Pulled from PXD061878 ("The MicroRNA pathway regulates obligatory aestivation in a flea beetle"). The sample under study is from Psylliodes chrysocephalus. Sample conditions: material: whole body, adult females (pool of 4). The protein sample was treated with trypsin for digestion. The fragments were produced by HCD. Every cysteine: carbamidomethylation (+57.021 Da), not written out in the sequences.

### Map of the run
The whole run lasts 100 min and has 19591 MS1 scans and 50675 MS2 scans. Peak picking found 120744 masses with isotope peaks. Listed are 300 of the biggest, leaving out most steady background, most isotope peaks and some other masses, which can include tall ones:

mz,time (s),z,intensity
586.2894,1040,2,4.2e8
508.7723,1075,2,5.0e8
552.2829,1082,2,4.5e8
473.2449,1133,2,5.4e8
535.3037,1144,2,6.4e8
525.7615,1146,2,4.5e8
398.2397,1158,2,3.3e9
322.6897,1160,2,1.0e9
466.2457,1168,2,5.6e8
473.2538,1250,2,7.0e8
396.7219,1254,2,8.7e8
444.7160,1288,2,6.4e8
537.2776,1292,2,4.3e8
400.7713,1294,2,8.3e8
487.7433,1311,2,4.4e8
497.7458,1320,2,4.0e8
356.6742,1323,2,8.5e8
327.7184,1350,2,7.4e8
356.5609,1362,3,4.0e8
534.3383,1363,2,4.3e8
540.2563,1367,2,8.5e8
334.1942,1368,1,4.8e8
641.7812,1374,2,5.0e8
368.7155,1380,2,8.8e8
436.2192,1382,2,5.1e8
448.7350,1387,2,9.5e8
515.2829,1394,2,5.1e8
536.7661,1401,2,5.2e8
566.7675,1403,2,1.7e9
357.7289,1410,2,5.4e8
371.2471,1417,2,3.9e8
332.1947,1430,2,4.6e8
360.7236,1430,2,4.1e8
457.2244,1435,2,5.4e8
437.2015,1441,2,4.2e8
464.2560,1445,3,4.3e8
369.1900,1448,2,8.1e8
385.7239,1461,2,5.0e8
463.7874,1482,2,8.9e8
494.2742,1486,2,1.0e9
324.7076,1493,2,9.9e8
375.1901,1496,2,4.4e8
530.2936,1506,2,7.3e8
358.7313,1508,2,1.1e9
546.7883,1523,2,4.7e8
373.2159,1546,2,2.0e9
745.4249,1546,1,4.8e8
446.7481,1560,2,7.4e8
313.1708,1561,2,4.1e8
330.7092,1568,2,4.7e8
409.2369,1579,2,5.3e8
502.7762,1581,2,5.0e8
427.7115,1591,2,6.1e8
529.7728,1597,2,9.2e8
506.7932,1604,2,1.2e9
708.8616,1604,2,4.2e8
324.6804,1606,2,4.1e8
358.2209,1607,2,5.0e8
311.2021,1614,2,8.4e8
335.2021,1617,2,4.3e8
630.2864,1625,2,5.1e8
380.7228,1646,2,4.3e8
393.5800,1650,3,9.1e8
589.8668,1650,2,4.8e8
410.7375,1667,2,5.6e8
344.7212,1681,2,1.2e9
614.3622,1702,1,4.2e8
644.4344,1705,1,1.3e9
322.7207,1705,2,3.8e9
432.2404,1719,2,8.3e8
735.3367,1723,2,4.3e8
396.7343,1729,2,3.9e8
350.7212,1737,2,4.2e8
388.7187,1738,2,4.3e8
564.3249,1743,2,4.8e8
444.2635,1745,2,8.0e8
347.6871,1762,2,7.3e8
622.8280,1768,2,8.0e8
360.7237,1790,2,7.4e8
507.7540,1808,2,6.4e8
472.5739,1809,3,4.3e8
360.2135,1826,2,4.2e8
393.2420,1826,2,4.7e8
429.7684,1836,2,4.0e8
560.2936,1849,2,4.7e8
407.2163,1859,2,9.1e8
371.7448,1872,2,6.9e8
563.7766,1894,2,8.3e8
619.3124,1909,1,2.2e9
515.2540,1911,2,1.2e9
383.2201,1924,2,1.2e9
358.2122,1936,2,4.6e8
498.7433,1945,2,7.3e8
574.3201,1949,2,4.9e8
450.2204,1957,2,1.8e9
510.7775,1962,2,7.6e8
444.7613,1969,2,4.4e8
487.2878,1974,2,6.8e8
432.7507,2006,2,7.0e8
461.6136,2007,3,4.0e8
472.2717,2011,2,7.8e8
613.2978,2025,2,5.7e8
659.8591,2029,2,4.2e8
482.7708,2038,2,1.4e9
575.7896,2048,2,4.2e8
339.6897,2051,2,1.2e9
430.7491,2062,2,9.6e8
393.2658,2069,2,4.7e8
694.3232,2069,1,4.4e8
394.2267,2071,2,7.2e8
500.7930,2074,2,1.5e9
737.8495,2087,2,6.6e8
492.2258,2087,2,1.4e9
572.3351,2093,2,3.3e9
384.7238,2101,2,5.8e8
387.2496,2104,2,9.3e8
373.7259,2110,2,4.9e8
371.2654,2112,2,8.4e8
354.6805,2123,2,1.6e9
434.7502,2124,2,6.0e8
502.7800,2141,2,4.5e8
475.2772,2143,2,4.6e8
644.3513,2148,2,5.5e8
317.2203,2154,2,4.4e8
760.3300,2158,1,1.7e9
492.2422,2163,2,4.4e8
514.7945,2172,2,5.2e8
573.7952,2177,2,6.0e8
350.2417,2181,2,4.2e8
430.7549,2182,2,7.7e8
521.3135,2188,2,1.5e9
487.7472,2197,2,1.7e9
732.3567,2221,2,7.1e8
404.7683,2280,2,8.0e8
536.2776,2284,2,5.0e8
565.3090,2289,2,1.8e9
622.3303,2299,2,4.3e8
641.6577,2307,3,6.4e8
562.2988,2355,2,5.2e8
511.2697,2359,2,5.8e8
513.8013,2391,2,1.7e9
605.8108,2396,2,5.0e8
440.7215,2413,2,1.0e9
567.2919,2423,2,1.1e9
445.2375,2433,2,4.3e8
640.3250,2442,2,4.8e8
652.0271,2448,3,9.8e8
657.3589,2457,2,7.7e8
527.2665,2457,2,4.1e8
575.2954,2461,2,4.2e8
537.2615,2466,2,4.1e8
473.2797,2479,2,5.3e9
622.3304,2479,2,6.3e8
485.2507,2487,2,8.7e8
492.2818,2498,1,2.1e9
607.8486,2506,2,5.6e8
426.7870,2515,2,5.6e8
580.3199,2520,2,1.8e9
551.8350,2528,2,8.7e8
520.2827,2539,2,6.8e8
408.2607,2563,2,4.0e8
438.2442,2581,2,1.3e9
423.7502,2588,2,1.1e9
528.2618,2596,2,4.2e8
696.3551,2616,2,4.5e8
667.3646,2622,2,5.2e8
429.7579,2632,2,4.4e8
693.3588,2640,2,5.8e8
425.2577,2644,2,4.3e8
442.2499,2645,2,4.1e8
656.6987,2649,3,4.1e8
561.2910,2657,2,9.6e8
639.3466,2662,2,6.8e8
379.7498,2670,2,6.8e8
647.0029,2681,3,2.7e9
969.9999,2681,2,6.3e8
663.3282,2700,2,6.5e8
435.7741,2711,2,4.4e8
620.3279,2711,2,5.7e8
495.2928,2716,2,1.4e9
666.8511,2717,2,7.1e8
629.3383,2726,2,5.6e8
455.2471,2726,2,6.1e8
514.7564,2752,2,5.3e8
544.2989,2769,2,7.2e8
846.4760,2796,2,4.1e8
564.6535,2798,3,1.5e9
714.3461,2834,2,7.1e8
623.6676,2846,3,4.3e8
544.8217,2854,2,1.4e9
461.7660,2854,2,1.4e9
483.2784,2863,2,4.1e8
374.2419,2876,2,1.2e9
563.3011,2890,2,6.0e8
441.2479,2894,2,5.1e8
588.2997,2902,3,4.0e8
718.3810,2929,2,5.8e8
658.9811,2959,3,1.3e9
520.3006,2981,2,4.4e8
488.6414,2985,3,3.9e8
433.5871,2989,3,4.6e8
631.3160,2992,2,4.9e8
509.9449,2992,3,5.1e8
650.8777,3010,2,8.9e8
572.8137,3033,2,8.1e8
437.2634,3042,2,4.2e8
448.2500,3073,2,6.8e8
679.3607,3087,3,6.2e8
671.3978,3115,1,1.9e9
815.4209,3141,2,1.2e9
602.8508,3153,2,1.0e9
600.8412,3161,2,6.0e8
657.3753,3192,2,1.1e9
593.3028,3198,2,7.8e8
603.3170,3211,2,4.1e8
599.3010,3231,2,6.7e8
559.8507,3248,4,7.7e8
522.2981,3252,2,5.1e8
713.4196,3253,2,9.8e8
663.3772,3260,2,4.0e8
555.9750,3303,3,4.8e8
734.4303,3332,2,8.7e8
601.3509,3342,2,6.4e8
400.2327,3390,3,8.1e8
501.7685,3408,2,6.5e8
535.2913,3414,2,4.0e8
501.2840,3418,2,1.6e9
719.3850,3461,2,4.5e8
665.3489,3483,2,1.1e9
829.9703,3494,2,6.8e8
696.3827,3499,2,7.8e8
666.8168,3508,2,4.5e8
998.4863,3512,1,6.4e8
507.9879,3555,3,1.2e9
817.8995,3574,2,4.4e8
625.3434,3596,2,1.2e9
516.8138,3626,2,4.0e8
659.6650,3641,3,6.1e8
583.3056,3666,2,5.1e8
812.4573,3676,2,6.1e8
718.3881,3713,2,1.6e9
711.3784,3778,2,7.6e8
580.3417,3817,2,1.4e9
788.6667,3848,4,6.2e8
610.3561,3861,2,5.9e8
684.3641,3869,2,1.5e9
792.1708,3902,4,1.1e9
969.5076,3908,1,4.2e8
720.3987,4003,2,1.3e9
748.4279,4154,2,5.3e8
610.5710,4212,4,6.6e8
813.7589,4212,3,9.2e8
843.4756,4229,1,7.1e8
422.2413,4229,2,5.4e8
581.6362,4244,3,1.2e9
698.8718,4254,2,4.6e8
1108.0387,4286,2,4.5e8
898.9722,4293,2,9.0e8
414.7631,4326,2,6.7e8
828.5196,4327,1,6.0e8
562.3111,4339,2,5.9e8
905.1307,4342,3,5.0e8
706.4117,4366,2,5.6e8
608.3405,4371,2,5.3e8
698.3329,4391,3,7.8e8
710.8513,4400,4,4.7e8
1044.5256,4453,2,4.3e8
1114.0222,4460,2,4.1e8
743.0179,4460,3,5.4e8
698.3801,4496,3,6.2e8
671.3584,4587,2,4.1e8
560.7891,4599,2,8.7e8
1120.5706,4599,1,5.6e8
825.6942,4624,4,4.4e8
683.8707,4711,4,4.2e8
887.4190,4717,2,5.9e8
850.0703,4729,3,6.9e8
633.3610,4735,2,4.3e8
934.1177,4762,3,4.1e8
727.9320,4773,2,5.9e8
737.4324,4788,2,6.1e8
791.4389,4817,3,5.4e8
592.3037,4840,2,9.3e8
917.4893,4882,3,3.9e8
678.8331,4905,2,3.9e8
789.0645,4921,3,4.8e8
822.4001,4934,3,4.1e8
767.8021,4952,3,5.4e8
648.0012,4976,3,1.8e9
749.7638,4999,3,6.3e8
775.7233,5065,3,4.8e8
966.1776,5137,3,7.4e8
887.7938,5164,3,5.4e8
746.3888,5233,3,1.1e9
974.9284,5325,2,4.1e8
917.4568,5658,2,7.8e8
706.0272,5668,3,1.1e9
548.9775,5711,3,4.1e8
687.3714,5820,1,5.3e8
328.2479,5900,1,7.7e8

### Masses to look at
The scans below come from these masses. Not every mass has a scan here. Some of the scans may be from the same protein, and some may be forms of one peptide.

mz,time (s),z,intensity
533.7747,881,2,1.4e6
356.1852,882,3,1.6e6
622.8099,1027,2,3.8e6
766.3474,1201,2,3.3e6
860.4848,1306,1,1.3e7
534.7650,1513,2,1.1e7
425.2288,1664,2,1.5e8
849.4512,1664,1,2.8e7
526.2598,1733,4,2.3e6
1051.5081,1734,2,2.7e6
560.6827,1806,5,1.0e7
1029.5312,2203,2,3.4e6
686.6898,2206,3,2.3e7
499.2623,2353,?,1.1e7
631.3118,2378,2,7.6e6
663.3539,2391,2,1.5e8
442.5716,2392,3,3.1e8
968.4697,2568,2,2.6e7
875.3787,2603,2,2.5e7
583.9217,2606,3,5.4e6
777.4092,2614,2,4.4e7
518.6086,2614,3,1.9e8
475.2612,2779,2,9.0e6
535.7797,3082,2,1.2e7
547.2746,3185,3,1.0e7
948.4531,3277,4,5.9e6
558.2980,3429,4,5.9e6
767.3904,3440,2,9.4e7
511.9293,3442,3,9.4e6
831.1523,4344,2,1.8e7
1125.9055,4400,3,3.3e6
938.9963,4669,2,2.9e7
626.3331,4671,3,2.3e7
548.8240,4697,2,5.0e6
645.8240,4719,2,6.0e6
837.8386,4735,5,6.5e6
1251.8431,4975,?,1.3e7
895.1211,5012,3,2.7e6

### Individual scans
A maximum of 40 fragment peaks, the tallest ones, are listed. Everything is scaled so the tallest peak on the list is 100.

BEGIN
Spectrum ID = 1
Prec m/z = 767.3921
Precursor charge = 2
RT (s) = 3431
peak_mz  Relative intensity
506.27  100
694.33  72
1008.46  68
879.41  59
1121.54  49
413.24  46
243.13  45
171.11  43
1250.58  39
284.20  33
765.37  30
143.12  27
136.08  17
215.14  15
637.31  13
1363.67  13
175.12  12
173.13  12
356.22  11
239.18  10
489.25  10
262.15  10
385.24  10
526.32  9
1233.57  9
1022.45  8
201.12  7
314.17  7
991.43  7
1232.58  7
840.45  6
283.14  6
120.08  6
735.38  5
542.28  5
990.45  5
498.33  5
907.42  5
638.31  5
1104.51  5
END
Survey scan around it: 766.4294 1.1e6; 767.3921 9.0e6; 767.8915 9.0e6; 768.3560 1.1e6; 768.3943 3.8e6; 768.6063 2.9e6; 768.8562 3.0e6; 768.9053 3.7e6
Fragment matches:
y1+	175.12
y2+	262.15
y4+	506.27
y5+	637.31
y6+	694.33
y7+	765.37
y8+	879.41
y9+	1008.46
y10+	1121.54
y11+	1250.58
y12+	1363.67
b2+	171.11
b3+	284.20
b4+	413.24
b5+	526.32
b8+	840.45
y4-NH3+	489.25
y9-H2O+	990.45
y9-NH3+	991.43
y10-NH3+	1104.51
y11-H2O+	1232.58
a2+	143.12
a4+	385.24
a5+	498.33
int. IE-CO	215.14
int. IE	243.13
int. IEL	356.22
immonium F	120.08
Proposed peptides:
  AVIELENAGMPFSR | 99%

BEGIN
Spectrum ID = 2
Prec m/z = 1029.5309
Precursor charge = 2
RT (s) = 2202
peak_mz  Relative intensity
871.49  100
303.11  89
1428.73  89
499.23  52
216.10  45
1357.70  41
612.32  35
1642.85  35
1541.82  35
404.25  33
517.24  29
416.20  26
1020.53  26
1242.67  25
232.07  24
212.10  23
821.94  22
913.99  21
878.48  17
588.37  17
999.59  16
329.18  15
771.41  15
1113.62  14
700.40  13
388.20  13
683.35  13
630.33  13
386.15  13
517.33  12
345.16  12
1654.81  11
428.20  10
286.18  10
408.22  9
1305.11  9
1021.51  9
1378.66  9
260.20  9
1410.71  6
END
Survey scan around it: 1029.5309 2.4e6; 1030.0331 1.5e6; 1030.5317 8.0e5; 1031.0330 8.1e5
Fragment matches:
y2+	260.20
y4+	404.25
y5+	517.33
y6+	588.37
y9+	871.49
y10+	999.59
y11+	1113.62
y12+	1242.67
y13+	1357.70
y14+	1428.73
y15+	1541.82
y15++	771.41
y16+	1642.85
y16++	821.94
y17++	878.48
y18++	913.99
b2+	232.07
b3+	303.11
b4+	416.20
b5+	517.24
b6+	630.33
b16+	1654.81
y7-NH3+	700.40
y14-H2O+	1410.71
b5-H2O+	499.23
b6-H2O+	612.32
b7-H2O+	683.35
a4+	388.20
prec-H2O++	1020.53
int. ALT	286.18
int. AIGS	329.18
int. CAL	345.16
Proposed peptides:
  ACALTIADENKPGEAIGSIK | 99%

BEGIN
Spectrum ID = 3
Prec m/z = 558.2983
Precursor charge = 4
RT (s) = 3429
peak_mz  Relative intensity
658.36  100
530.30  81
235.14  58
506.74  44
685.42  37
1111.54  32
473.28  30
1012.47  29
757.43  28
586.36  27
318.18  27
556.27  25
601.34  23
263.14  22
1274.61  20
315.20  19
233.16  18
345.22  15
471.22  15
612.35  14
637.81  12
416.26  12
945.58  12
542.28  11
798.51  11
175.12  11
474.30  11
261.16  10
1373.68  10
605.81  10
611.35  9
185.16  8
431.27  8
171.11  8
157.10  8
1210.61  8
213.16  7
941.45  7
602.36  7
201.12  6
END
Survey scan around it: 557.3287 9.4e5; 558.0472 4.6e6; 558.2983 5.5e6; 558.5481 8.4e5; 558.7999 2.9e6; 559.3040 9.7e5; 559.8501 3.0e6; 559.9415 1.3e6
Fragment matches:
y1+	175.12
y3+	345.22
y4+	416.26
y6+	530.30
y7+	601.34
y8+	658.36
y9+	757.43
b2+	263.14
b11+	1274.61
b11++	637.81
b12+	1373.68
a2+	235.14
int. VG	157.10
int. AV	171.11
int. IV-CO	185.16
int. IV	213.16
Proposed peptides:
  VYPIVDHTYDAVVVGAGGAGLR picked at isotope +1 | 99%

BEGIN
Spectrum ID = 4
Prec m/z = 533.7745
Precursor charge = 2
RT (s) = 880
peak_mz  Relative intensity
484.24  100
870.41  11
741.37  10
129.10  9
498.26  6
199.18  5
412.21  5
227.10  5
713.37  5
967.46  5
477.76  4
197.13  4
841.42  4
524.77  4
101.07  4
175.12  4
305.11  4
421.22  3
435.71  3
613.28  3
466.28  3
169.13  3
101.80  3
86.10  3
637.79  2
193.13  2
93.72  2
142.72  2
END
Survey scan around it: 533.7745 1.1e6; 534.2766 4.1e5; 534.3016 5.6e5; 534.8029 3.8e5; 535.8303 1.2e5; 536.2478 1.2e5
Fragment matches:
y1+	175.12
y3+	498.26
y4+	613.28
y5+	741.37
y6++	435.71
y7+	967.46
y7++	484.24
b2+	197.13
a2+	169.13
prec-H2O++	524.77
int. PE	227.10
Proposed peptides:
  VPEKDHWR | 99%

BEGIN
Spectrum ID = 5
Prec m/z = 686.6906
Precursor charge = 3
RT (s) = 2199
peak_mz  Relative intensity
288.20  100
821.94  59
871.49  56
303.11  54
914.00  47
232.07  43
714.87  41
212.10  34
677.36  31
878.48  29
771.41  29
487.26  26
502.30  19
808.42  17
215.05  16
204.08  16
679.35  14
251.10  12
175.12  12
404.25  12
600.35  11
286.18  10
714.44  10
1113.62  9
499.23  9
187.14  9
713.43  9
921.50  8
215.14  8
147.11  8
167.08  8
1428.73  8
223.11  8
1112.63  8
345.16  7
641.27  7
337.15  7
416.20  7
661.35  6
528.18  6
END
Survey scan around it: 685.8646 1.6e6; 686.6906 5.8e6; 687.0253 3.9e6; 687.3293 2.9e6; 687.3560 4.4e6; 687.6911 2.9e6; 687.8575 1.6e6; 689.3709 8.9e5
The same neutral mass as scan 2, at another charge and at about the same time. The peaks in common include that scan's y4+, y9+, y11+, y14+, y15++, y16++, y17++ and y18++.
Fragment matches:
y1+	147.11
y4+	404.25
y9+	871.49
y11+	1113.62
y13++	679.35
y14+	1428.73
y14++	714.87
y15++	771.41
y16++	821.94
y17++	878.48
y18++	914.00
b2+	232.07
b3+	303.11
b4+	416.20
y6-NH3++	286.18
b5-H2O+	499.23
a2+	204.08
int. LT-CO	187.14
int. LT	215.14
int. CAL	345.16
Proposed peptides:
  ACALTIADENKPGEAIGSIK | 99%

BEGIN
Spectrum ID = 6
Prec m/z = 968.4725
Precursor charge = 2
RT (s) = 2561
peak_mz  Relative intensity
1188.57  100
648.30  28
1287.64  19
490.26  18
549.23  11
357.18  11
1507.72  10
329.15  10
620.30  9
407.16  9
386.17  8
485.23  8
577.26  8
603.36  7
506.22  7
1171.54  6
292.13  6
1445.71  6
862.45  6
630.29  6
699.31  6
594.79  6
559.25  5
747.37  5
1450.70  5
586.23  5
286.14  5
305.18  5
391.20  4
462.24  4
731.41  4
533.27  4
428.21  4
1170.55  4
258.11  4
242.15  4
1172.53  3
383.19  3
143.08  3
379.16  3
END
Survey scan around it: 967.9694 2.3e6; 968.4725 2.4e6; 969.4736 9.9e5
Fragment matches: no assignments
Proposed peptides: no reliable match

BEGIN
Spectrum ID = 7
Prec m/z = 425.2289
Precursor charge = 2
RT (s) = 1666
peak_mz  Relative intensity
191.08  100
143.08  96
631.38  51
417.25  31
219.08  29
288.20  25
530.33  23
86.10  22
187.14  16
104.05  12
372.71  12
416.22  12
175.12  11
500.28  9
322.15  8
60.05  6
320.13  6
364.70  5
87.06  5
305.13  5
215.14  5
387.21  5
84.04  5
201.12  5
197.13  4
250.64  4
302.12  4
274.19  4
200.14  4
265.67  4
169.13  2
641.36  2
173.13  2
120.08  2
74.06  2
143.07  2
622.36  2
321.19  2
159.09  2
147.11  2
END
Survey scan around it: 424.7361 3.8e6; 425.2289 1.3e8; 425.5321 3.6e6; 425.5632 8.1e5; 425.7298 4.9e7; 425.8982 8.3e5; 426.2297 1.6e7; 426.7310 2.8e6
Fragment matches:
y1+	175.12
y2+	288.20
y3+	417.25
y4+	530.33
y4++	265.67
y5+	631.38
b2+	219.08
b3+	320.13
y6-H2O++	372.71
b3-H2O+	302.12
a1+	60.05
a2+	191.08
prec-H2O++	416.22
int. TI-CO	187.14
int. TI-H2O	197.13
int. TI	215.14
immonium T	74.06
immonium E-H2O	84.04
immonium L/I	86.10
immonium M	104.05
Proposed peptides:
  SMTIEIR | 98%

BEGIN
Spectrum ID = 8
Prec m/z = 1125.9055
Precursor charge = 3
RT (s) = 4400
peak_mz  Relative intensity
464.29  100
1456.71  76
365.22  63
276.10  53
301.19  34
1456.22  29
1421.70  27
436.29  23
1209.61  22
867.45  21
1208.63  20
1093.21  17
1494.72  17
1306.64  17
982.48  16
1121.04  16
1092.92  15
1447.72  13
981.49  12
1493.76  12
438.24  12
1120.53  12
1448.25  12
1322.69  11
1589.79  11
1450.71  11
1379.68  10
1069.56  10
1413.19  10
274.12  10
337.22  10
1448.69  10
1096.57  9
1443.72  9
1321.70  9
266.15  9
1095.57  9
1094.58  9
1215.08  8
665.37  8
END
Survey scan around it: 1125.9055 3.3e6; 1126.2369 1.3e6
Fragment matches:
y3+	301.19
y4+	438.24
y6+	665.37
y8+	867.45
y9+	981.49
y10+	1094.58
y11+	1208.63
y12+	1321.70
y28++	1456.22
y31++	1589.79
b4+	365.22
b5+	464.29
y28-NH3++	1447.72
a4+	337.22
a5+	436.29
int. PPA	266.15
y28++ iso1	1456.71
Proposed peptides:
  VPPAVPGVTFLSGGQSEEEATINLNAMNLHPGK picked at isotope +1 | 55%
  VPPAVPGVTFLSGGQSEEEATIN[+0.9840]LNAMNLHPGK | 15%
  VPPAVPGVTFLSGGQSEEEATINLN[+0.9840]AMNLHPGK | 10%
  VPPAVPGVTFLSGGQ[+0.9840]SEEEATINLNAMNLHPGK | 5%

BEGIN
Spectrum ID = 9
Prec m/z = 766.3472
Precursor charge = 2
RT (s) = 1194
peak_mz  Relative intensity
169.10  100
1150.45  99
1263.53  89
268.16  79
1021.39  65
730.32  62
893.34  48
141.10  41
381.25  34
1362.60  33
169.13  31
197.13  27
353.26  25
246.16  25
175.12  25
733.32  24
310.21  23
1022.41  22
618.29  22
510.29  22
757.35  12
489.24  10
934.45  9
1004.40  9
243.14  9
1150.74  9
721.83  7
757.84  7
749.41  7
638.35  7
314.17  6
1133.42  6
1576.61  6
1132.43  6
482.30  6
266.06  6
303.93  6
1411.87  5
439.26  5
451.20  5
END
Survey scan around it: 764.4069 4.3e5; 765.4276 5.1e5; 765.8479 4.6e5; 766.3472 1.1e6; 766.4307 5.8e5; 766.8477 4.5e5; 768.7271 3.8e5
Fragment matches:
y1+	175.12
y2+	246.16
y4+	489.24
y5+	618.29
y6+	733.32
y7+	893.34
y8+	1021.39
y9+	1150.45
y10+	1263.53
y11+	1362.60
y12++	730.32
b2+	169.10
b3+	268.16
b4+	381.25
b5+	510.29
b6+	638.35
y9-H2O+	1132.43
y9-NH3+	1133.42
y12-NH3++	721.83
a2+	141.10
a4+	353.26
int. PV-CO	169.13
int. PV	197.13
int. LE	243.14
int. PVL	310.21
Proposed peptides:
  APVLEQCDENEAR picked at isotope +1 | 99%

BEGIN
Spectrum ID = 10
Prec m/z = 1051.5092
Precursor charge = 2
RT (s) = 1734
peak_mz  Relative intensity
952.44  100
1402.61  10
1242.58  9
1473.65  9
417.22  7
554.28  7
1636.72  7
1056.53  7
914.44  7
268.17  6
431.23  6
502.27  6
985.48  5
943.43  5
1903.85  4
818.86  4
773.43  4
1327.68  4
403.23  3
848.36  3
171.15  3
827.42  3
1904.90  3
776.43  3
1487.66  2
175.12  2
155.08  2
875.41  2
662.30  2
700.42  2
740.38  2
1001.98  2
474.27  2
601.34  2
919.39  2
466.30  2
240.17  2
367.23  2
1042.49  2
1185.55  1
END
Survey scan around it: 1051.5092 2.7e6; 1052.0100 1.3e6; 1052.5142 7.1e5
Fragment matches:
y1+	175.12
y4+	417.22
y5+	554.28
y7+	740.38
y8+	827.42
y9+	914.44
y10+	985.48
y11+	1056.53
y12+	1185.55
y13+	1242.58
y14+	1402.61
y15+	1473.65
y16+	1636.72
y16++	818.86
y17++	875.41
y19+	1903.85
y19++	952.44
y20++	1001.98
b5+	466.30
y19-H2O++	943.43
a2+	171.15
prec-H2O++	1042.49
int. PG	155.08
int. PGL	268.17
int. VPGL	367.23
int. PGLY	431.23
int. PGLYA	502.27
int. PGLYAC	662.30
Proposed peptides:
  VVPGLYACGEAASSSVHGANR | 99%

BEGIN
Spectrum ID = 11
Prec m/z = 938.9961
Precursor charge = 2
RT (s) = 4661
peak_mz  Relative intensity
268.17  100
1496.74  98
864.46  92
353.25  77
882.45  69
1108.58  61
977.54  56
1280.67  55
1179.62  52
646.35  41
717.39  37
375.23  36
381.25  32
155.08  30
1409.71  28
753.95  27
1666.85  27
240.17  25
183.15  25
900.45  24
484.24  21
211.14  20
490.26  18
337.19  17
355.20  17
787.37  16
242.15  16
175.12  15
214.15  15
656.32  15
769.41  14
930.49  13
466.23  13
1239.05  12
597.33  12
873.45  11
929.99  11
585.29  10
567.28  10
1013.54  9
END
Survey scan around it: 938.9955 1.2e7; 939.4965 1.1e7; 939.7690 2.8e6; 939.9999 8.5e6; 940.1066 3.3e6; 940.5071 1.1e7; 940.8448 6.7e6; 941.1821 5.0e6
Fragment matches:
y1+	175.12
y3+	375.23
y4+	490.26
y6+	646.35
y7+	717.39
y8+	864.46
y9+	977.54
y10+	1108.58
y11+	1179.62
y12+	1280.67
y13+	1409.71
y14+	1496.74
y16+	1666.85
y17++	882.45
b2+	211.14
b3+	268.17
b4+	381.25
b6+	597.33
b8+	769.41
b9+	900.45
b10+	1013.54
y17-H2O++	873.45
a2+	183.15
a3+	240.17
a4+	353.25
prec-H2O++	929.99
int. PG	155.08
int. PGIS	355.20
int. PGISE	484.24
int. PGISET	585.29
prec-H2O++ iso1	930.49
Proposed peptides:
  LPGISETAMIFAGVDVTR | 99%

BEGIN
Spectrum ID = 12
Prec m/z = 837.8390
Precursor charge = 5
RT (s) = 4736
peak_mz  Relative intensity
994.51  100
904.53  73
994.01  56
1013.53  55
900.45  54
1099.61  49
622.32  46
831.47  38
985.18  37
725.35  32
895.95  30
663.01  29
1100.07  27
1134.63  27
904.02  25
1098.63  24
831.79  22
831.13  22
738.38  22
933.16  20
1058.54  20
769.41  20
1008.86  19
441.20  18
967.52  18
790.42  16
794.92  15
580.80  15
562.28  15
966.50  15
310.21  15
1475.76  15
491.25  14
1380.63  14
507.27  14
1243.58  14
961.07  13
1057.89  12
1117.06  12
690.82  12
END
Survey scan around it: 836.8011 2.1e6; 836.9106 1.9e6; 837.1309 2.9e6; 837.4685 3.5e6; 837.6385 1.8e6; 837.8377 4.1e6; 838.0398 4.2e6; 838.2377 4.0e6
Fragment matches:
y5+	622.32
y11+	1243.58
y12+	1380.63
y12++	690.82
y16++	895.95
y18++	994.01
y18+++	663.01
y25+++	933.16
y27+++	985.18
y28+++	1008.86
y29+++	1057.89
b8+	769.41
b9+	900.45
b10+	1013.53
b19++	994.51
int. IPV	310.21
Proposed peptides:
  LPGISETAMIFAGVDVTREPIPVLPTVHYNMGGVPTNYK picked at isotope +1 | 90%

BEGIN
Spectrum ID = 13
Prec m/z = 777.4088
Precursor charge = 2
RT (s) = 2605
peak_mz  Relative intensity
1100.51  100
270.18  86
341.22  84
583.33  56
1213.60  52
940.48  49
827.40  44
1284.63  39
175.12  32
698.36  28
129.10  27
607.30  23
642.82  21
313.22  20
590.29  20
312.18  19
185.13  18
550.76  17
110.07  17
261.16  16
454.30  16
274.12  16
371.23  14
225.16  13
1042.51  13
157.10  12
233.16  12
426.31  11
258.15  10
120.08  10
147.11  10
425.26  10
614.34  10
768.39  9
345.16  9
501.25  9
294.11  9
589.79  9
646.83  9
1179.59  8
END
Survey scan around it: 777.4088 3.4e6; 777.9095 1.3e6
Fragment matches:
y1+	175.12
y2+	312.18
y3+	425.26
y5+	583.33
y6+	698.36
y7+	827.40
y8+	940.48
y9+	1100.51
y9++	550.76
y10+	1213.60
y10++	607.30
y11+	1284.63
y11++	642.82
b2+	157.10
b3+	270.18
b4+	341.22
b5+	454.30
b6+	614.34
a2+	129.10
a4+	313.22
a5+	426.31
int. IA	185.13
int. LC	274.12
int. ALC	345.16
immonium H	110.07
Proposed peptides:
  GVIALCLEDGTLHR | 99%

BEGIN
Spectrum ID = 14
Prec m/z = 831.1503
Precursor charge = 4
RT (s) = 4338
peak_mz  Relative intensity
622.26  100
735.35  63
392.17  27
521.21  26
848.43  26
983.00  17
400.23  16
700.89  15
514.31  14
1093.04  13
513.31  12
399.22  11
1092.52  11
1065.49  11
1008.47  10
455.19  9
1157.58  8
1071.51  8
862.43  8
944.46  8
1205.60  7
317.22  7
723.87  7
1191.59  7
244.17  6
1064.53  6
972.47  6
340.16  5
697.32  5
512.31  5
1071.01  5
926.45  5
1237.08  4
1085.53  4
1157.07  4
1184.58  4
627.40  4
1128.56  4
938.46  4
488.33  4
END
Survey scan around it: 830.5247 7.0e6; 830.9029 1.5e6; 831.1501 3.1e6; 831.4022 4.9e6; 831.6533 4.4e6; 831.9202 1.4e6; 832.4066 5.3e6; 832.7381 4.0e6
Fragment matches:
y3+	392.17
y4+	521.21
y5+	622.26
y6+	735.35
y7+	848.43
b9+	938.46
b10+	1085.53
b17++	926.45
b18++	983.00
b19++	1064.53
b20++	1093.04
b21++	1128.56
b22++	1157.07
b23++	1237.08
int. PNQ	340.16
int. PNQD	455.19
int. PNQDLE	697.32
b22++ iso1	1157.58
Proposed peptides:
  AGLPNQDLEFVQFHPTGIYGAGCLITEGCR picked at isotope +1 | 90%

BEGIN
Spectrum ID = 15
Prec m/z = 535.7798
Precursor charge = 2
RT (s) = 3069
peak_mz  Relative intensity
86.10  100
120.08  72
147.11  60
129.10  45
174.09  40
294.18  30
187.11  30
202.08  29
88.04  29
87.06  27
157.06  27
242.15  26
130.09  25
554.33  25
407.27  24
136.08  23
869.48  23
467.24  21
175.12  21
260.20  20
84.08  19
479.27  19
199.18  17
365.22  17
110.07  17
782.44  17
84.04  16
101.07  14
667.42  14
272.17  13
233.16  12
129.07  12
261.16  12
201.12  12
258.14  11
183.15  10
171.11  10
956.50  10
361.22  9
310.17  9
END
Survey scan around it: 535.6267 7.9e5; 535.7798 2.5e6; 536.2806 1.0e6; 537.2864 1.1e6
Fragment matches:
y1+	147.11
y2+	260.20
y3+	407.27
y4+	554.33
y5+	667.42
y6+	782.44
y7+	869.48
y8+	956.50
b2+	202.08
y1-H2O+	129.10
y1-NH3+	130.09
a1+	87.06
a2+	174.09
int. IF-CO	233.16
int. IF	261.16
immonium K-NH3	84.08
immonium L/I	86.10
immonium D	88.04
immonium F	120.08
Proposed peptides:
  NSSDIFFLK | 99%

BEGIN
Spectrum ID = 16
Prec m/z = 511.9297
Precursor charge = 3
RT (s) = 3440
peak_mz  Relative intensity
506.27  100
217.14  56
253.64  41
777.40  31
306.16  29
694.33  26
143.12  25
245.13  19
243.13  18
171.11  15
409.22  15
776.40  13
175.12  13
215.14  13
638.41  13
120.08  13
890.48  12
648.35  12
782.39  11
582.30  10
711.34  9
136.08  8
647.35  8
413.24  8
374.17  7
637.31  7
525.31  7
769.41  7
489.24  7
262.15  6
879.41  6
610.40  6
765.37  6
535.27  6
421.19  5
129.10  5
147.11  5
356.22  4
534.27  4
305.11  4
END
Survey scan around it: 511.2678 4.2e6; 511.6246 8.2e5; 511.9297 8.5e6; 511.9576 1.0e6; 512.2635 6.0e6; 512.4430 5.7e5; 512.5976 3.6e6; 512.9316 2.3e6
The same neutral mass as scan 1, at another charge and at about the same time. The peaks in common include that scan's b4+, y1+, y2+, y4+, y5+, y6+, y7+ and y8+.
Fragment matches:
y1+	175.12
y2+	262.15
y3+	409.22
y4+	506.27
y4++	253.64
y5+	637.31
y6+	694.33
y7+	765.37
y8+	879.41
b2+	171.11
b4+	413.24
b7+	769.41
y4-NH3+	489.24
a2+	143.12
int. IE-CO	215.14
int. IE	243.13
int. IEL	356.22
immonium F	120.08
Proposed peptides:
  AVIELENAGMPFSR | 99%
Likely co-fragmented peptide: MLELLDMR (2+), giving b2+ 245.13, y2+ 306.16, b3+ 374.17, y3+ 421.19, y4+ 534.27, y5+ 647.35, y6+ 776.40

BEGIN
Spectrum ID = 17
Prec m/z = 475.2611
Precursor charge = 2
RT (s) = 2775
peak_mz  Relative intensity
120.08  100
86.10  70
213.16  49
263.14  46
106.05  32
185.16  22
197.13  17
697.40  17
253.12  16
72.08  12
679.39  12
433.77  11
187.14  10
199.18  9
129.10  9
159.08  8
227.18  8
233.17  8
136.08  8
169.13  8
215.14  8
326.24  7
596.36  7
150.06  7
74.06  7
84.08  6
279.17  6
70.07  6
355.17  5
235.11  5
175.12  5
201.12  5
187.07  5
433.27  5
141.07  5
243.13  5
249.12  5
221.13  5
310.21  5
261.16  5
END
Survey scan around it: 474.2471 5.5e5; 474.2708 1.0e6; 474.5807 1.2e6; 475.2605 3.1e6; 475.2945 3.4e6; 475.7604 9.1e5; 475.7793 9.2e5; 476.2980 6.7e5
Fragment matches:
y1+	106.05
y2+	253.12
b5+	596.36
b6+	697.40
y2-H2O+	235.11
b6-H2O+	679.39
int. LT-CO	187.14
int. LT-H2O	197.13
int. LT	215.14
int. TF-CO	221.13
int. TF	249.12
int. PWA	355.17
immonium P	70.07
immonium T	74.06
immonium K-NH3	84.08
immonium L/I	86.10
immonium F	120.08
Proposed peptides:
  KPWALTFS | 60%

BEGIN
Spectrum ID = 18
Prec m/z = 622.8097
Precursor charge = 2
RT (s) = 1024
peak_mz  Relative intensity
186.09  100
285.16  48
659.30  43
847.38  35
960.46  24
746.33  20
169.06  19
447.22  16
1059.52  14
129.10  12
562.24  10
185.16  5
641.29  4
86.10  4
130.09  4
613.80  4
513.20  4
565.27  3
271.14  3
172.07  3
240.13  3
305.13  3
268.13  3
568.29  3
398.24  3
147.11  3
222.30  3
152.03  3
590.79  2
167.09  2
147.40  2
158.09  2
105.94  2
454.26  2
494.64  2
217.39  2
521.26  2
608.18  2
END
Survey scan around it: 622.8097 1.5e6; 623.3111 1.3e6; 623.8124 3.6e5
Fragment matches:
y1+	147.11
y4+	447.22
y5+	562.24
y6+	659.30
y7+	746.33
y8+	847.38
y9+	960.46
y10+	1059.52
b2+	186.09
b3+	285.16
b4+	398.24
y1-H2O+	129.10
y1-NH3+	130.09
y6-H2O+	641.29
y10-H2O++	521.26
b2-NH3+	169.06
b3-NH3+	268.13
a2+	158.09
prec-H2O++	613.80
int. PN[+0.9840]GQD	513.20
immonium L/I	86.10
Proposed peptides:
  GQVLTSPN[+0.9840]GQDK | 99%

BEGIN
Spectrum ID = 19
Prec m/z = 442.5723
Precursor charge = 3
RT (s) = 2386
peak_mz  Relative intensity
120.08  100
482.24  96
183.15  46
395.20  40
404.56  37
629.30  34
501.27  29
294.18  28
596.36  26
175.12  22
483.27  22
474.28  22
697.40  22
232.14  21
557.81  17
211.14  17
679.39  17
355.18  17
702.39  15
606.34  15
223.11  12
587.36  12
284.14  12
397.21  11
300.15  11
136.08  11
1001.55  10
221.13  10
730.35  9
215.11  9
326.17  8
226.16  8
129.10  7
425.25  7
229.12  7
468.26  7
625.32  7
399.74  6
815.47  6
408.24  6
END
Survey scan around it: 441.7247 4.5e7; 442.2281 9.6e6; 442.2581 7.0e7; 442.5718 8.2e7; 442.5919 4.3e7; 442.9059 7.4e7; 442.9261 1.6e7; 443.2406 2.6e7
Fragment matches:
y1+	175.12
y2+	232.14
y3+	395.20
y4+	482.24
y5+	629.30
y6+	730.35
b2+	226.16
b4+	483.27
b5+	596.36
b6+	697.40
y2-NH3+	215.11
b6-H2O+	679.39
int. PW	284.14
int. PWA	355.18
int. PWAL	468.26
immonium F	120.08
immonium Y	136.08
Proposed peptides:
  KPWALTFSYGR | 99%
Likely co-fragmented peptide: LPIDALDLGNKR (3+), giving b2+ 211.14, y4+ 474.28, y5+ 587.36, y6+ 702.39, y7+ 815.47

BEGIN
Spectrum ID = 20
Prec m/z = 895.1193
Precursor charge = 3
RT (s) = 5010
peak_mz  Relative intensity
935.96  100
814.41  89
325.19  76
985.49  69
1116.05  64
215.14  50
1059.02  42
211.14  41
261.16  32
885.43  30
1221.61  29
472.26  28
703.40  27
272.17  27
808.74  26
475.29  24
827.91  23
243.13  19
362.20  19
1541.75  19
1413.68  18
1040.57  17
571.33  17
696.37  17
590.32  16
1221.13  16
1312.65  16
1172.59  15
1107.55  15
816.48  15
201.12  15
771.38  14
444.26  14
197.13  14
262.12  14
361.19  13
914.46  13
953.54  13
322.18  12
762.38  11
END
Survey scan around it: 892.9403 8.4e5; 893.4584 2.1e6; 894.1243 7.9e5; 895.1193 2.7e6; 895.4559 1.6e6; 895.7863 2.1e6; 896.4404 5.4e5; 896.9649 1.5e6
Fragment matches:
y3+	261.16
y4+	362.20
y5+	475.29
y6+	590.32
y7+	703.40
y8+	816.48
y9+	953.54
y10+	1040.57
y13+	1413.68
y14+	1541.75
y14++	771.38
y15++	827.91
y16++	885.43
y17++	935.96
y18++	985.49
y19++	1059.02
y20++	1116.05
y21++	1172.59
y22++	1221.13
y22+++	814.41
b2+	243.13
y14-H2O++	762.38
b3-H2O+	322.18
b6-H2O+	696.37
a2+	215.14
int. VT	201.12
int. LP	211.14
int. NF	262.12
int. PLN	325.19
int. NFV	361.19
int. PLNF	472.26
int. PLNFV	571.33
Proposed peptides:
  ELPLNFVTDIQDEESHILDLTGGK | 99%

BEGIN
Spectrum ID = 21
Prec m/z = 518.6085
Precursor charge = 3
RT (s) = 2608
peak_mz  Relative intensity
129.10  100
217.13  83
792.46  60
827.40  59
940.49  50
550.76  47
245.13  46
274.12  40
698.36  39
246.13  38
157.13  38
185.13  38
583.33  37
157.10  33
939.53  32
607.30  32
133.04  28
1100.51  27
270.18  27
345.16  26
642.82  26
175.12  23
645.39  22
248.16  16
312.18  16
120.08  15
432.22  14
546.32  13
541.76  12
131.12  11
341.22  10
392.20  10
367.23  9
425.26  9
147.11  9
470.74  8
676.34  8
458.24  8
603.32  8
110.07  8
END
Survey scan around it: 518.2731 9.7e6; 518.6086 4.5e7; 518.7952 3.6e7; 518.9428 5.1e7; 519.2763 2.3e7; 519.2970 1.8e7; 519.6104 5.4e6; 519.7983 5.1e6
The same neutral mass as scan 13, at another charge and at about the same time. Recurring here: scan 13's y5+, y6+, y7+, y8+, y9+, y9++, y10++ and y11++.
Fragment matches:
y1+	175.12
y2+	312.18
y3+	425.26
y5+	583.33
y6+	698.36
y7+	827.40
y8+	940.49
y8++	470.74
y9+	1100.51
y9++	550.76
y10++	607.30
y11++	642.82
b2+	157.10
b3+	270.18
b4+	341.22
y9-H2O++	541.76
a2+	129.10
int. IA-CO	157.13
int. IA	185.13
int. LC-CO	246.13
int. LC	274.12
int. ALC	345.16
int. IALC	458.24
immonium H	110.07
immonium C(cam)	133.04
Proposed peptides:
  GVIALCLEDGTLHR | 99%

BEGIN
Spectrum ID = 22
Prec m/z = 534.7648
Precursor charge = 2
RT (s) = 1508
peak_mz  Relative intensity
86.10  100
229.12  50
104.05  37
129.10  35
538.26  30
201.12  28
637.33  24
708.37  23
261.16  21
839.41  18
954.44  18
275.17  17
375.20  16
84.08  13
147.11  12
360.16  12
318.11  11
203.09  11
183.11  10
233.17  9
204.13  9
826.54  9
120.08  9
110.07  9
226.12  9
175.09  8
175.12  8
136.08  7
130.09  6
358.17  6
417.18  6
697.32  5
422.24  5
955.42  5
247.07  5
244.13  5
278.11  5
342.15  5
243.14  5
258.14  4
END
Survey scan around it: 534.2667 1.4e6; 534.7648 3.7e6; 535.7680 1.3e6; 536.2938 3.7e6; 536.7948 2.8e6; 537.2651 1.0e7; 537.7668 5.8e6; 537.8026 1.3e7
Fragment matches: no assignments
Proposed peptides: no reliable match

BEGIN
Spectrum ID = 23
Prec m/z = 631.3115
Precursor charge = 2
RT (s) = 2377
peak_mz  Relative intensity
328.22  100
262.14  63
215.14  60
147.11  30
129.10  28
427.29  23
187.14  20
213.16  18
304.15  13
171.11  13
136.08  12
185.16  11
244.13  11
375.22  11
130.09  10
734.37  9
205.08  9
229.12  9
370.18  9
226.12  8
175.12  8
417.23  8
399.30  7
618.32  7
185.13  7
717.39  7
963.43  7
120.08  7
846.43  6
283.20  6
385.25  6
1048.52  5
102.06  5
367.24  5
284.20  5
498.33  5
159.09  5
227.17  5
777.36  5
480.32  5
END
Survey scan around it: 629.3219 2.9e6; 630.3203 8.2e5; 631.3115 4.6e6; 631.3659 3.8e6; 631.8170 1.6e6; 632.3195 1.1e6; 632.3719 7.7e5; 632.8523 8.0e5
Fragment matches:
y1+	147.11
y1-H2O+	129.10
y1-NH3+	130.09
immonium E	102.06
immonium F	120.08
immonium Y	136.08
Proposed peptides:
  GAAAIEFYYEK | 50%

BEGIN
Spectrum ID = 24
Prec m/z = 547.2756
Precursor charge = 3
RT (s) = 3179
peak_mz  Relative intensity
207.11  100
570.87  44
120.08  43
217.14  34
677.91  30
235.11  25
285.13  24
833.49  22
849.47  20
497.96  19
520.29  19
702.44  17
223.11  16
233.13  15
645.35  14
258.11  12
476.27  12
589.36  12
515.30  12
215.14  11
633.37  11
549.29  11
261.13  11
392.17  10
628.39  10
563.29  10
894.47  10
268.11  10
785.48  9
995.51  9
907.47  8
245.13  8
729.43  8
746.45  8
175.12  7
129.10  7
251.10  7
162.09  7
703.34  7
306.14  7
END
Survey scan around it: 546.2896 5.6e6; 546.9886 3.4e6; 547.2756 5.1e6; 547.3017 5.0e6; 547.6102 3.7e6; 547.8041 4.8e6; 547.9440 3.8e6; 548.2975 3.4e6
Fragment matches:
y7+	907.47
b2+	235.11
b3+	306.14
a2+	207.11
int. AAD	258.11
immonium F	120.08
Proposed peptides:
  SFAADAGLFVKDHVY | 60%
Likely co-fragmented peptide: MLM[+15.9949]ILSLEK (2+), giving b2+ 245.13, b3+ 392.17, y4+ 476.27, y5+ 589.36, y6+ 702.44, y7+ 849.47

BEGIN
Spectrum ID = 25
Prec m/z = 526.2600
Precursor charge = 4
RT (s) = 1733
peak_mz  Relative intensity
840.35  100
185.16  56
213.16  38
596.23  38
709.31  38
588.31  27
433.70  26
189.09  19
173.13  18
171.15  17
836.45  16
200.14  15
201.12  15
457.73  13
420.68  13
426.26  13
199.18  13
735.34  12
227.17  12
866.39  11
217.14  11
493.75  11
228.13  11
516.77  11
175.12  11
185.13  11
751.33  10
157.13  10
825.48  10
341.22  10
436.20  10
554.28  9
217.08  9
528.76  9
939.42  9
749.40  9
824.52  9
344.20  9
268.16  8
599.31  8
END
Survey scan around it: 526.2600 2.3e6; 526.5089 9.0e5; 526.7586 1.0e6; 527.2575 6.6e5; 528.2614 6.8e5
Fragment matches:
y1+	175.12
y5+	554.28
y9++	457.73
y11++	528.76
y17-H2O++	866.39
a2+	171.15
Proposed peptides:
  VVPGLYACGEAASSSVHGANR | 60%

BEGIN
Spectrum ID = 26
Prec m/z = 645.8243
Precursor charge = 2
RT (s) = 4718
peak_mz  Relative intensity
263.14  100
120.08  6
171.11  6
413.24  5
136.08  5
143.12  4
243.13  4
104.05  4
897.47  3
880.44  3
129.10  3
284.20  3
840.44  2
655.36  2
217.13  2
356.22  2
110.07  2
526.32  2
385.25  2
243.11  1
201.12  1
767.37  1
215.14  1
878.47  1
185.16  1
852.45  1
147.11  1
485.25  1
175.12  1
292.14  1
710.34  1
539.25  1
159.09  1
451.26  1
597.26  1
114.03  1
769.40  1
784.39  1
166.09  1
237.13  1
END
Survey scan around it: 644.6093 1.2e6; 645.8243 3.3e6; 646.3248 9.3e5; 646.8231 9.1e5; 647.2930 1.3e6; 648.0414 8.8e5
Relative to scan 16, the neutral mass is about 243.13 Da lighter. Recurring here: that scan's b2+, b4+ and b7+. Shifted by that mass: scan 16's y3+ to 166.09 (y1+ here), y4+ to 263.14 (y2+ here).
Fragment matches:
y1+	166.09
y2+	263.14
b2+	171.11
b3+	284.20
b4+	413.24
b5+	526.32
b6+	655.36
b7+	769.40
b8+	840.44
b9+	897.47
b9-NH3+	880.44
a2+	143.12
a4+	385.25
int. IE-CO	215.14
int. NAG	243.11
int. IE	243.13
int. IEL	356.22
immonium M	104.05
immonium F	120.08
Proposed peptides:
  AVIELENAGMPF | 99%

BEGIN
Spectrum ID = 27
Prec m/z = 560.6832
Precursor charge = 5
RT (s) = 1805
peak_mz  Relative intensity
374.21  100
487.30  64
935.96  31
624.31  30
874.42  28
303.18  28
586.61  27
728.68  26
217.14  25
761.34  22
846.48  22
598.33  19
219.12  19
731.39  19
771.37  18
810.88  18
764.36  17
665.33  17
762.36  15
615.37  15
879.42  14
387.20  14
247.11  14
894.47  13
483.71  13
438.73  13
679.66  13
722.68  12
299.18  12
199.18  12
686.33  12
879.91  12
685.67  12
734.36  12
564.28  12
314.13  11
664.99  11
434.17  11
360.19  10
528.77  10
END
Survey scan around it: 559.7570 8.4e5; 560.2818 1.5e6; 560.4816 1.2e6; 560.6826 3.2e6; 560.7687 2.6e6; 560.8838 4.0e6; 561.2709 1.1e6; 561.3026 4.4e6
Fragment matches:
y2+	303.18
y3+	374.21
y4+	487.30
b8++	434.17
b9++	483.71
b14++	810.88
b15++	879.42
b15+++	586.61
b16++	935.96
b16+++	624.31
b18+++	685.67
b19+++	728.68
b20+++	771.37
y5-NH3+	598.33
int. PSE	314.13
Proposed peptides:
  GCGPDKDHVYLQLHHLPSEQLAQR picked at isotope +1 | 90%

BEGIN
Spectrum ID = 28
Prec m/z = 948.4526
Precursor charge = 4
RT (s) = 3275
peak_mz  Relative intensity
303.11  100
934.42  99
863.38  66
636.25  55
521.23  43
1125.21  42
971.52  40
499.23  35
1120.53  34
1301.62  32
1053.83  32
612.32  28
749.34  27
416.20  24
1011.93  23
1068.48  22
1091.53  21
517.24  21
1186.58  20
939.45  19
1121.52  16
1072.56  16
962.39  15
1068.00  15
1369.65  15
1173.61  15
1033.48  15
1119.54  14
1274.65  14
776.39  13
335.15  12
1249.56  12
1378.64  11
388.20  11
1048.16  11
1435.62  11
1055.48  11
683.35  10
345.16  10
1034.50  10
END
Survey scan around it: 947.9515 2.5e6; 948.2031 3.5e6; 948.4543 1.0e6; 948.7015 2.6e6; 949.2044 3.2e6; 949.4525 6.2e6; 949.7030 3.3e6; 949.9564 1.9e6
Fragment matches:
y2+	335.15
y3+	521.23
y4+	636.25
y5+	749.34
y6+	863.38
y7+	934.42
y8+	1033.48
y9+	1120.53
y10+	1249.56
y12+	1435.62
y19++	1068.00
y24++	1301.62
y29+++	1053.83
y30+++	1091.53
y31+++	1125.21
y33+++	1186.58
b3+	303.11
b4+	416.20
b5+	517.24
b5-H2O+	499.23
b6-H2O+	612.32
b7-H2O+	683.35
b27-H2O++	1369.65
a4+	388.20
int. CAL	345.16
Proposed peptides:
  ACALTIADENKPGEAIGSIKENAGEESVANLDWCR picked at isotope +2 | 95%

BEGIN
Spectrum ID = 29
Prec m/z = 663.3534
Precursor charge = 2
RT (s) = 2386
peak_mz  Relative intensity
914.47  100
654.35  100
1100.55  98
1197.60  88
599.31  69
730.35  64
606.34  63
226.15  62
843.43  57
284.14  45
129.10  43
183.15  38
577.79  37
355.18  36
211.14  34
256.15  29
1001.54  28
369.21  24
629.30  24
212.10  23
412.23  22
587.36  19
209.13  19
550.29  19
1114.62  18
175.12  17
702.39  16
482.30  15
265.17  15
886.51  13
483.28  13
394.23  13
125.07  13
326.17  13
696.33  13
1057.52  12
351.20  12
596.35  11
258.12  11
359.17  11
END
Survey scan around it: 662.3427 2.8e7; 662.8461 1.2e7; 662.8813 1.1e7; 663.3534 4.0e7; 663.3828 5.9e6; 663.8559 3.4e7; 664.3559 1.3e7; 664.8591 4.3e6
Same neutral mass as scan 19, in a different charge state and at about the same time. The peaks in common include that scan's b2+, b4+, b5+, y1+, y5+ and y6+.
Fragment matches:
y1+	175.12
y5+	629.30
y6+	730.35
y7+	843.43
y8+	914.47
y9+	1100.55
y10+	1197.60
y10++	599.31
b2+	226.15
b3+	412.23
b4+	483.28
b5+	596.35
b2-NH3+	209.13
b3-H2O+	394.23
prec-H2O++	654.35
int. PW-CO	256.15
int. WA	258.12
int. PW	284.14
int. PWA	355.18
Proposed peptides:
  KPWALTFSYGR | 99%

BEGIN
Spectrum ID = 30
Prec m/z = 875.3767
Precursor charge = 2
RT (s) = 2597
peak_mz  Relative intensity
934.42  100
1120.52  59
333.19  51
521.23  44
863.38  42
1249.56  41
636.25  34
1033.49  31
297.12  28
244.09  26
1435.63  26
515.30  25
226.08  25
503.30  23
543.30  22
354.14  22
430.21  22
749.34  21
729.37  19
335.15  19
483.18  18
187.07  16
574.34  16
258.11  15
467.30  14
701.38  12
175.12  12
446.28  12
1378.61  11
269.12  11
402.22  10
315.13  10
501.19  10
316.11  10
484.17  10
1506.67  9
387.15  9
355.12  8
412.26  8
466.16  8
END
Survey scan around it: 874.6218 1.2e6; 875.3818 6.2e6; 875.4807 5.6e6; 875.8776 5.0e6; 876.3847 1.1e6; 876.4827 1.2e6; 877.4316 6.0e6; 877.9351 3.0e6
Fragment matches:
y1+	175.12
y2+	335.15
y3+	521.23
y4+	636.25
y5+	749.34
y6+	863.38
y7+	934.42
y8+	1033.49
y9+	1120.52
y10+	1249.56
y11+	1378.61
y12+	1435.63
y13+	1506.67
b2+	244.09
b3+	315.13
b5+	501.19
b2-H2O+	226.08
b3-H2O+	297.12
b4-H2O+	354.14
b4-NH3+	355.12
b5-H2O+	483.18
b5-NH3+	484.17
int. GE	187.07
int. AGE	258.11
int. GEE	316.11
int. AGEE	387.15
Proposed peptides:
  ENAGEESVANLDWCR | 99%

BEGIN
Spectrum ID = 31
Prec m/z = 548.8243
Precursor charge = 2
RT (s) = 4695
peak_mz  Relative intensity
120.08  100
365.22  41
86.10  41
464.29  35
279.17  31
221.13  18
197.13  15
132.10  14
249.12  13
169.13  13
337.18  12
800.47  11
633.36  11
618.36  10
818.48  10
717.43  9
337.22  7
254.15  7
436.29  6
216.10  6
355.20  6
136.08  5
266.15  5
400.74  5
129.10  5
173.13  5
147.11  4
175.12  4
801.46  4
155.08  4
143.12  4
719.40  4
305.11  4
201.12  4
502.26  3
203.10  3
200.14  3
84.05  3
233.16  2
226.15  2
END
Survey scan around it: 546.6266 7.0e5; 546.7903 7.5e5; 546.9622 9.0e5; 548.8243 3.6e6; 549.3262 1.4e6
Fragment matches:
y1+	132.10
y2+	279.17
y6+	633.36
b2+	197.13
b4+	365.22
b5+	464.29
b7+	618.36
b8+	717.43
b9+	818.48
b9-H2O+	800.47
a2+	169.13
a4+	337.22
a5+	436.29
int. PG	155.08
int. VT-CO	173.13
int. VT	201.12
int. TF-CO	221.13
int. TF	249.12
int. VPG	254.15
int. PPA	266.15
int. PGVT	355.20
int. PGVTF	502.26
immonium L/I	86.10
immonium F	120.08
Proposed peptides:
  VPPAVPGVTFL | 99%

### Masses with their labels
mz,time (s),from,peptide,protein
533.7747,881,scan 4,VPEKDHWR,"Succinate dehydrogenase [ubiquinone] flavoprotein subunit, mitochondrial (A0A9P0CTY8)"
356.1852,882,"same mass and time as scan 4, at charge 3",VPEKDHWR,"Succinate dehydrogenase [ubiquinone] flavoprotein subunit, mitochondrial (A0A9P0CTY8)"
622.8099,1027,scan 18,GQVLTSPN[+0.9840]GQDK,"Succinate dehydrogenase [ubiquinone] flavoprotein subunit, mitochondrial (A0A9P0CTY8)"
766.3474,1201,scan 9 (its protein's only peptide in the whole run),APVLEQCDENEAR picked at isotope +1,Protein sleepless (A0A9P0CVE4) (rests on one peptide)
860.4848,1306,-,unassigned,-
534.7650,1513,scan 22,unassigned,-
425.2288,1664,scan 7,SMTIEIR,"Succinate dehydrogenase [ubiquinone] flavoprotein subunit, mitochondrial (A0A9P0CTY8)"
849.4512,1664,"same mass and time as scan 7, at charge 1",SMTIEIR,"Succinate dehydrogenase [ubiquinone] flavoprotein subunit, mitochondrial (A0A9P0CTY8)"
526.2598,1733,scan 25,VVPGLYACGEAASSSVHGANR (uncertain),"Succinate dehydrogenase [ubiquinone] flavoprotein subunit, mitochondrial (A0A9P0CTY8), if the peptide is right"
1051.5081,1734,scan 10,VVPGLYACGEAASSSVHGANR,"Succinate dehydrogenase [ubiquinone] flavoprotein subunit, mitochondrial (A0A9P0CTY8)"
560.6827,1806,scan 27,GCGPDKDHVYLQLHHLPSEQLAQR picked at isotope +1,"Succinate dehydrogenase [ubiquinone] flavoprotein subunit, mitochondrial (A0A9P0CTY8)"
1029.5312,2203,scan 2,ACALTIADENKPGEAIGSIK,"Succinate dehydrogenase [ubiquinone] flavoprotein subunit, mitochondrial (A0A9P0CTY8)"
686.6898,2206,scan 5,ACALTIADENKPGEAIGSIK,"Succinate dehydrogenase [ubiquinone] flavoprotein subunit, mitochondrial (A0A9P0CTY8)"
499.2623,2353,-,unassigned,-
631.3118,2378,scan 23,GAAAIEFYYEK (uncertain),"Phosphoenolpyruvate synthase (A0A9P0G794), if the peptide is right"
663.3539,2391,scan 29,KPWALTFSYGR,Fructose-bisphosphate aldolase (A0A9P0G8W3)
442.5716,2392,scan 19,KPWALTFSYGR,Fructose-bisphosphate aldolase (A0A9P0G8W3)
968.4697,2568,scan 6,unassigned,-
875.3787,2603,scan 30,ENAGEESVANLDWCR,"Succinate dehydrogenase [ubiquinone] flavoprotein subunit, mitochondrial (A0A9P0CTY8)"
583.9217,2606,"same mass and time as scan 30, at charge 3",ENAGEESVANLDWCR,"Succinate dehydrogenase [ubiquinone] flavoprotein subunit, mitochondrial (A0A9P0CTY8)"
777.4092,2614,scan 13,GVIALCLEDGTLHR,"Succinate dehydrogenase [ubiquinone] flavoprotein subunit, mitochondrial (A0A9P0CTY8)"
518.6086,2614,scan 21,GVIALCLEDGTLHR,"Succinate dehydrogenase [ubiquinone] flavoprotein subunit, mitochondrial (A0A9P0CTY8)"
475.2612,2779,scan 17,KPWALTFS (uncertain),"Fructose-bisphosphate aldolase (A0A9P0G8W3), if the peptide is right"
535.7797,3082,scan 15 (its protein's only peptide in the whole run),NSSDIFFLK,Uncharacterized protein (A0A9P0CI90) (rests on one peptide)
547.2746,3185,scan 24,SFAADAGLFVKDHVY (uncertain),"Fructose-bisphosphate aldolase (A0A9P0G8W3), if the peptide is right"
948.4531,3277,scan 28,ACALTIADENKPGEAIGSIKENAGEESVANLDWCR picked at isotope +2,"Succinate dehydrogenase [ubiquinone] flavoprotein subunit, mitochondrial (A0A9P0CTY8)"
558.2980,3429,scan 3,VYPIVDHTYDAVVVGAGGAGLR picked at isotope +1,"Succinate dehydrogenase [ubiquinone] flavoprotein subunit, mitochondrial (A0A9P0CTY8)"
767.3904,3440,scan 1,AVIELENAGMPFSR,"Succinate dehydrogenase [ubiquinone] flavoprotein subunit, mitochondrial (A0A9P0CTY8)"
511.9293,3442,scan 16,AVIELENAGMPFSR,"Succinate dehydrogenase [ubiquinone] flavoprotein subunit, mitochondrial (A0A9P0CTY8)"
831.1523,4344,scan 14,AGLPNQDLEFVQFHPTGIYGAGCLITEGCR picked at isotope +1,"Succinate dehydrogenase [ubiquinone] flavoprotein subunit, mitochondrial (A0A9P0CTY8)"
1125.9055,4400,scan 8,VPPAVPGVTFLSGGQSEEEATINLNAMNLHPGK picked at isotope +1 (modification uncertain),Fructose-bisphosphate aldolase (A0A9P0G8W3)
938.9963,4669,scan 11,LPGISETAMIFAGVDVTR,"Succinate dehydrogenase [ubiquinone] flavoprotein subunit, mitochondrial (A0A9P0CTY8)"
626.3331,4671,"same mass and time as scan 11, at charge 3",LPGISETAMIFAGVDVTR,"Succinate dehydrogenase [ubiquinone] flavoprotein subunit, mitochondrial (A0A9P0CTY8)"
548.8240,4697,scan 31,VPPAVPGVTFL,Fructose-bisphosphate aldolase (A0A9P0G8W3)
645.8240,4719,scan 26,AVIELENAGMPF,"Succinate dehydrogenase [ubiquinone] flavoprotein subunit, mitochondrial (A0A9P0CTY8)"
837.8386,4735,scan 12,LPGISETAMIFAGVDVTREPIPVLPTVHYNMGGVPTNYK picked at isotope +1,"Succinate dehydrogenase [ubiquinone] flavoprotein subunit, mitochondrial (A0A9P0CTY8)"
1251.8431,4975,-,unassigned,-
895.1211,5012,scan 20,ELPLNFVTDIQDEESHILDLTGGK,Phosphoenolpyruvate synthase (A0A9P0G794)

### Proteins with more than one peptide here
- Scans 1, 2, 3, 4, 5, 7, 10, 11, 12, 13, 14, 16, 18, 21, 26, 27, 28 and 30: 15 peptides of Succinate dehydrogenase [ubiquinone] flavoprotein subunit, mitochondrial (PSYICH_LOCUS6849, A0A9P0CTY8). These scans cover residues 52-73, 147-160, 231-244, 281-310, 344-350, 354-449, 464-498 and 614-621 of its 662 residues. Scan 25 may belong here too.
- Scans 8, 19, 29 and 31: 3 peptides of Fructose-bisphosphate aldolase (PSYICH_LOCUS3347, A0A9P0G8W3). These scans cover residues 261-304 of its 364 residues. Scans 17 and 24 may belong here too.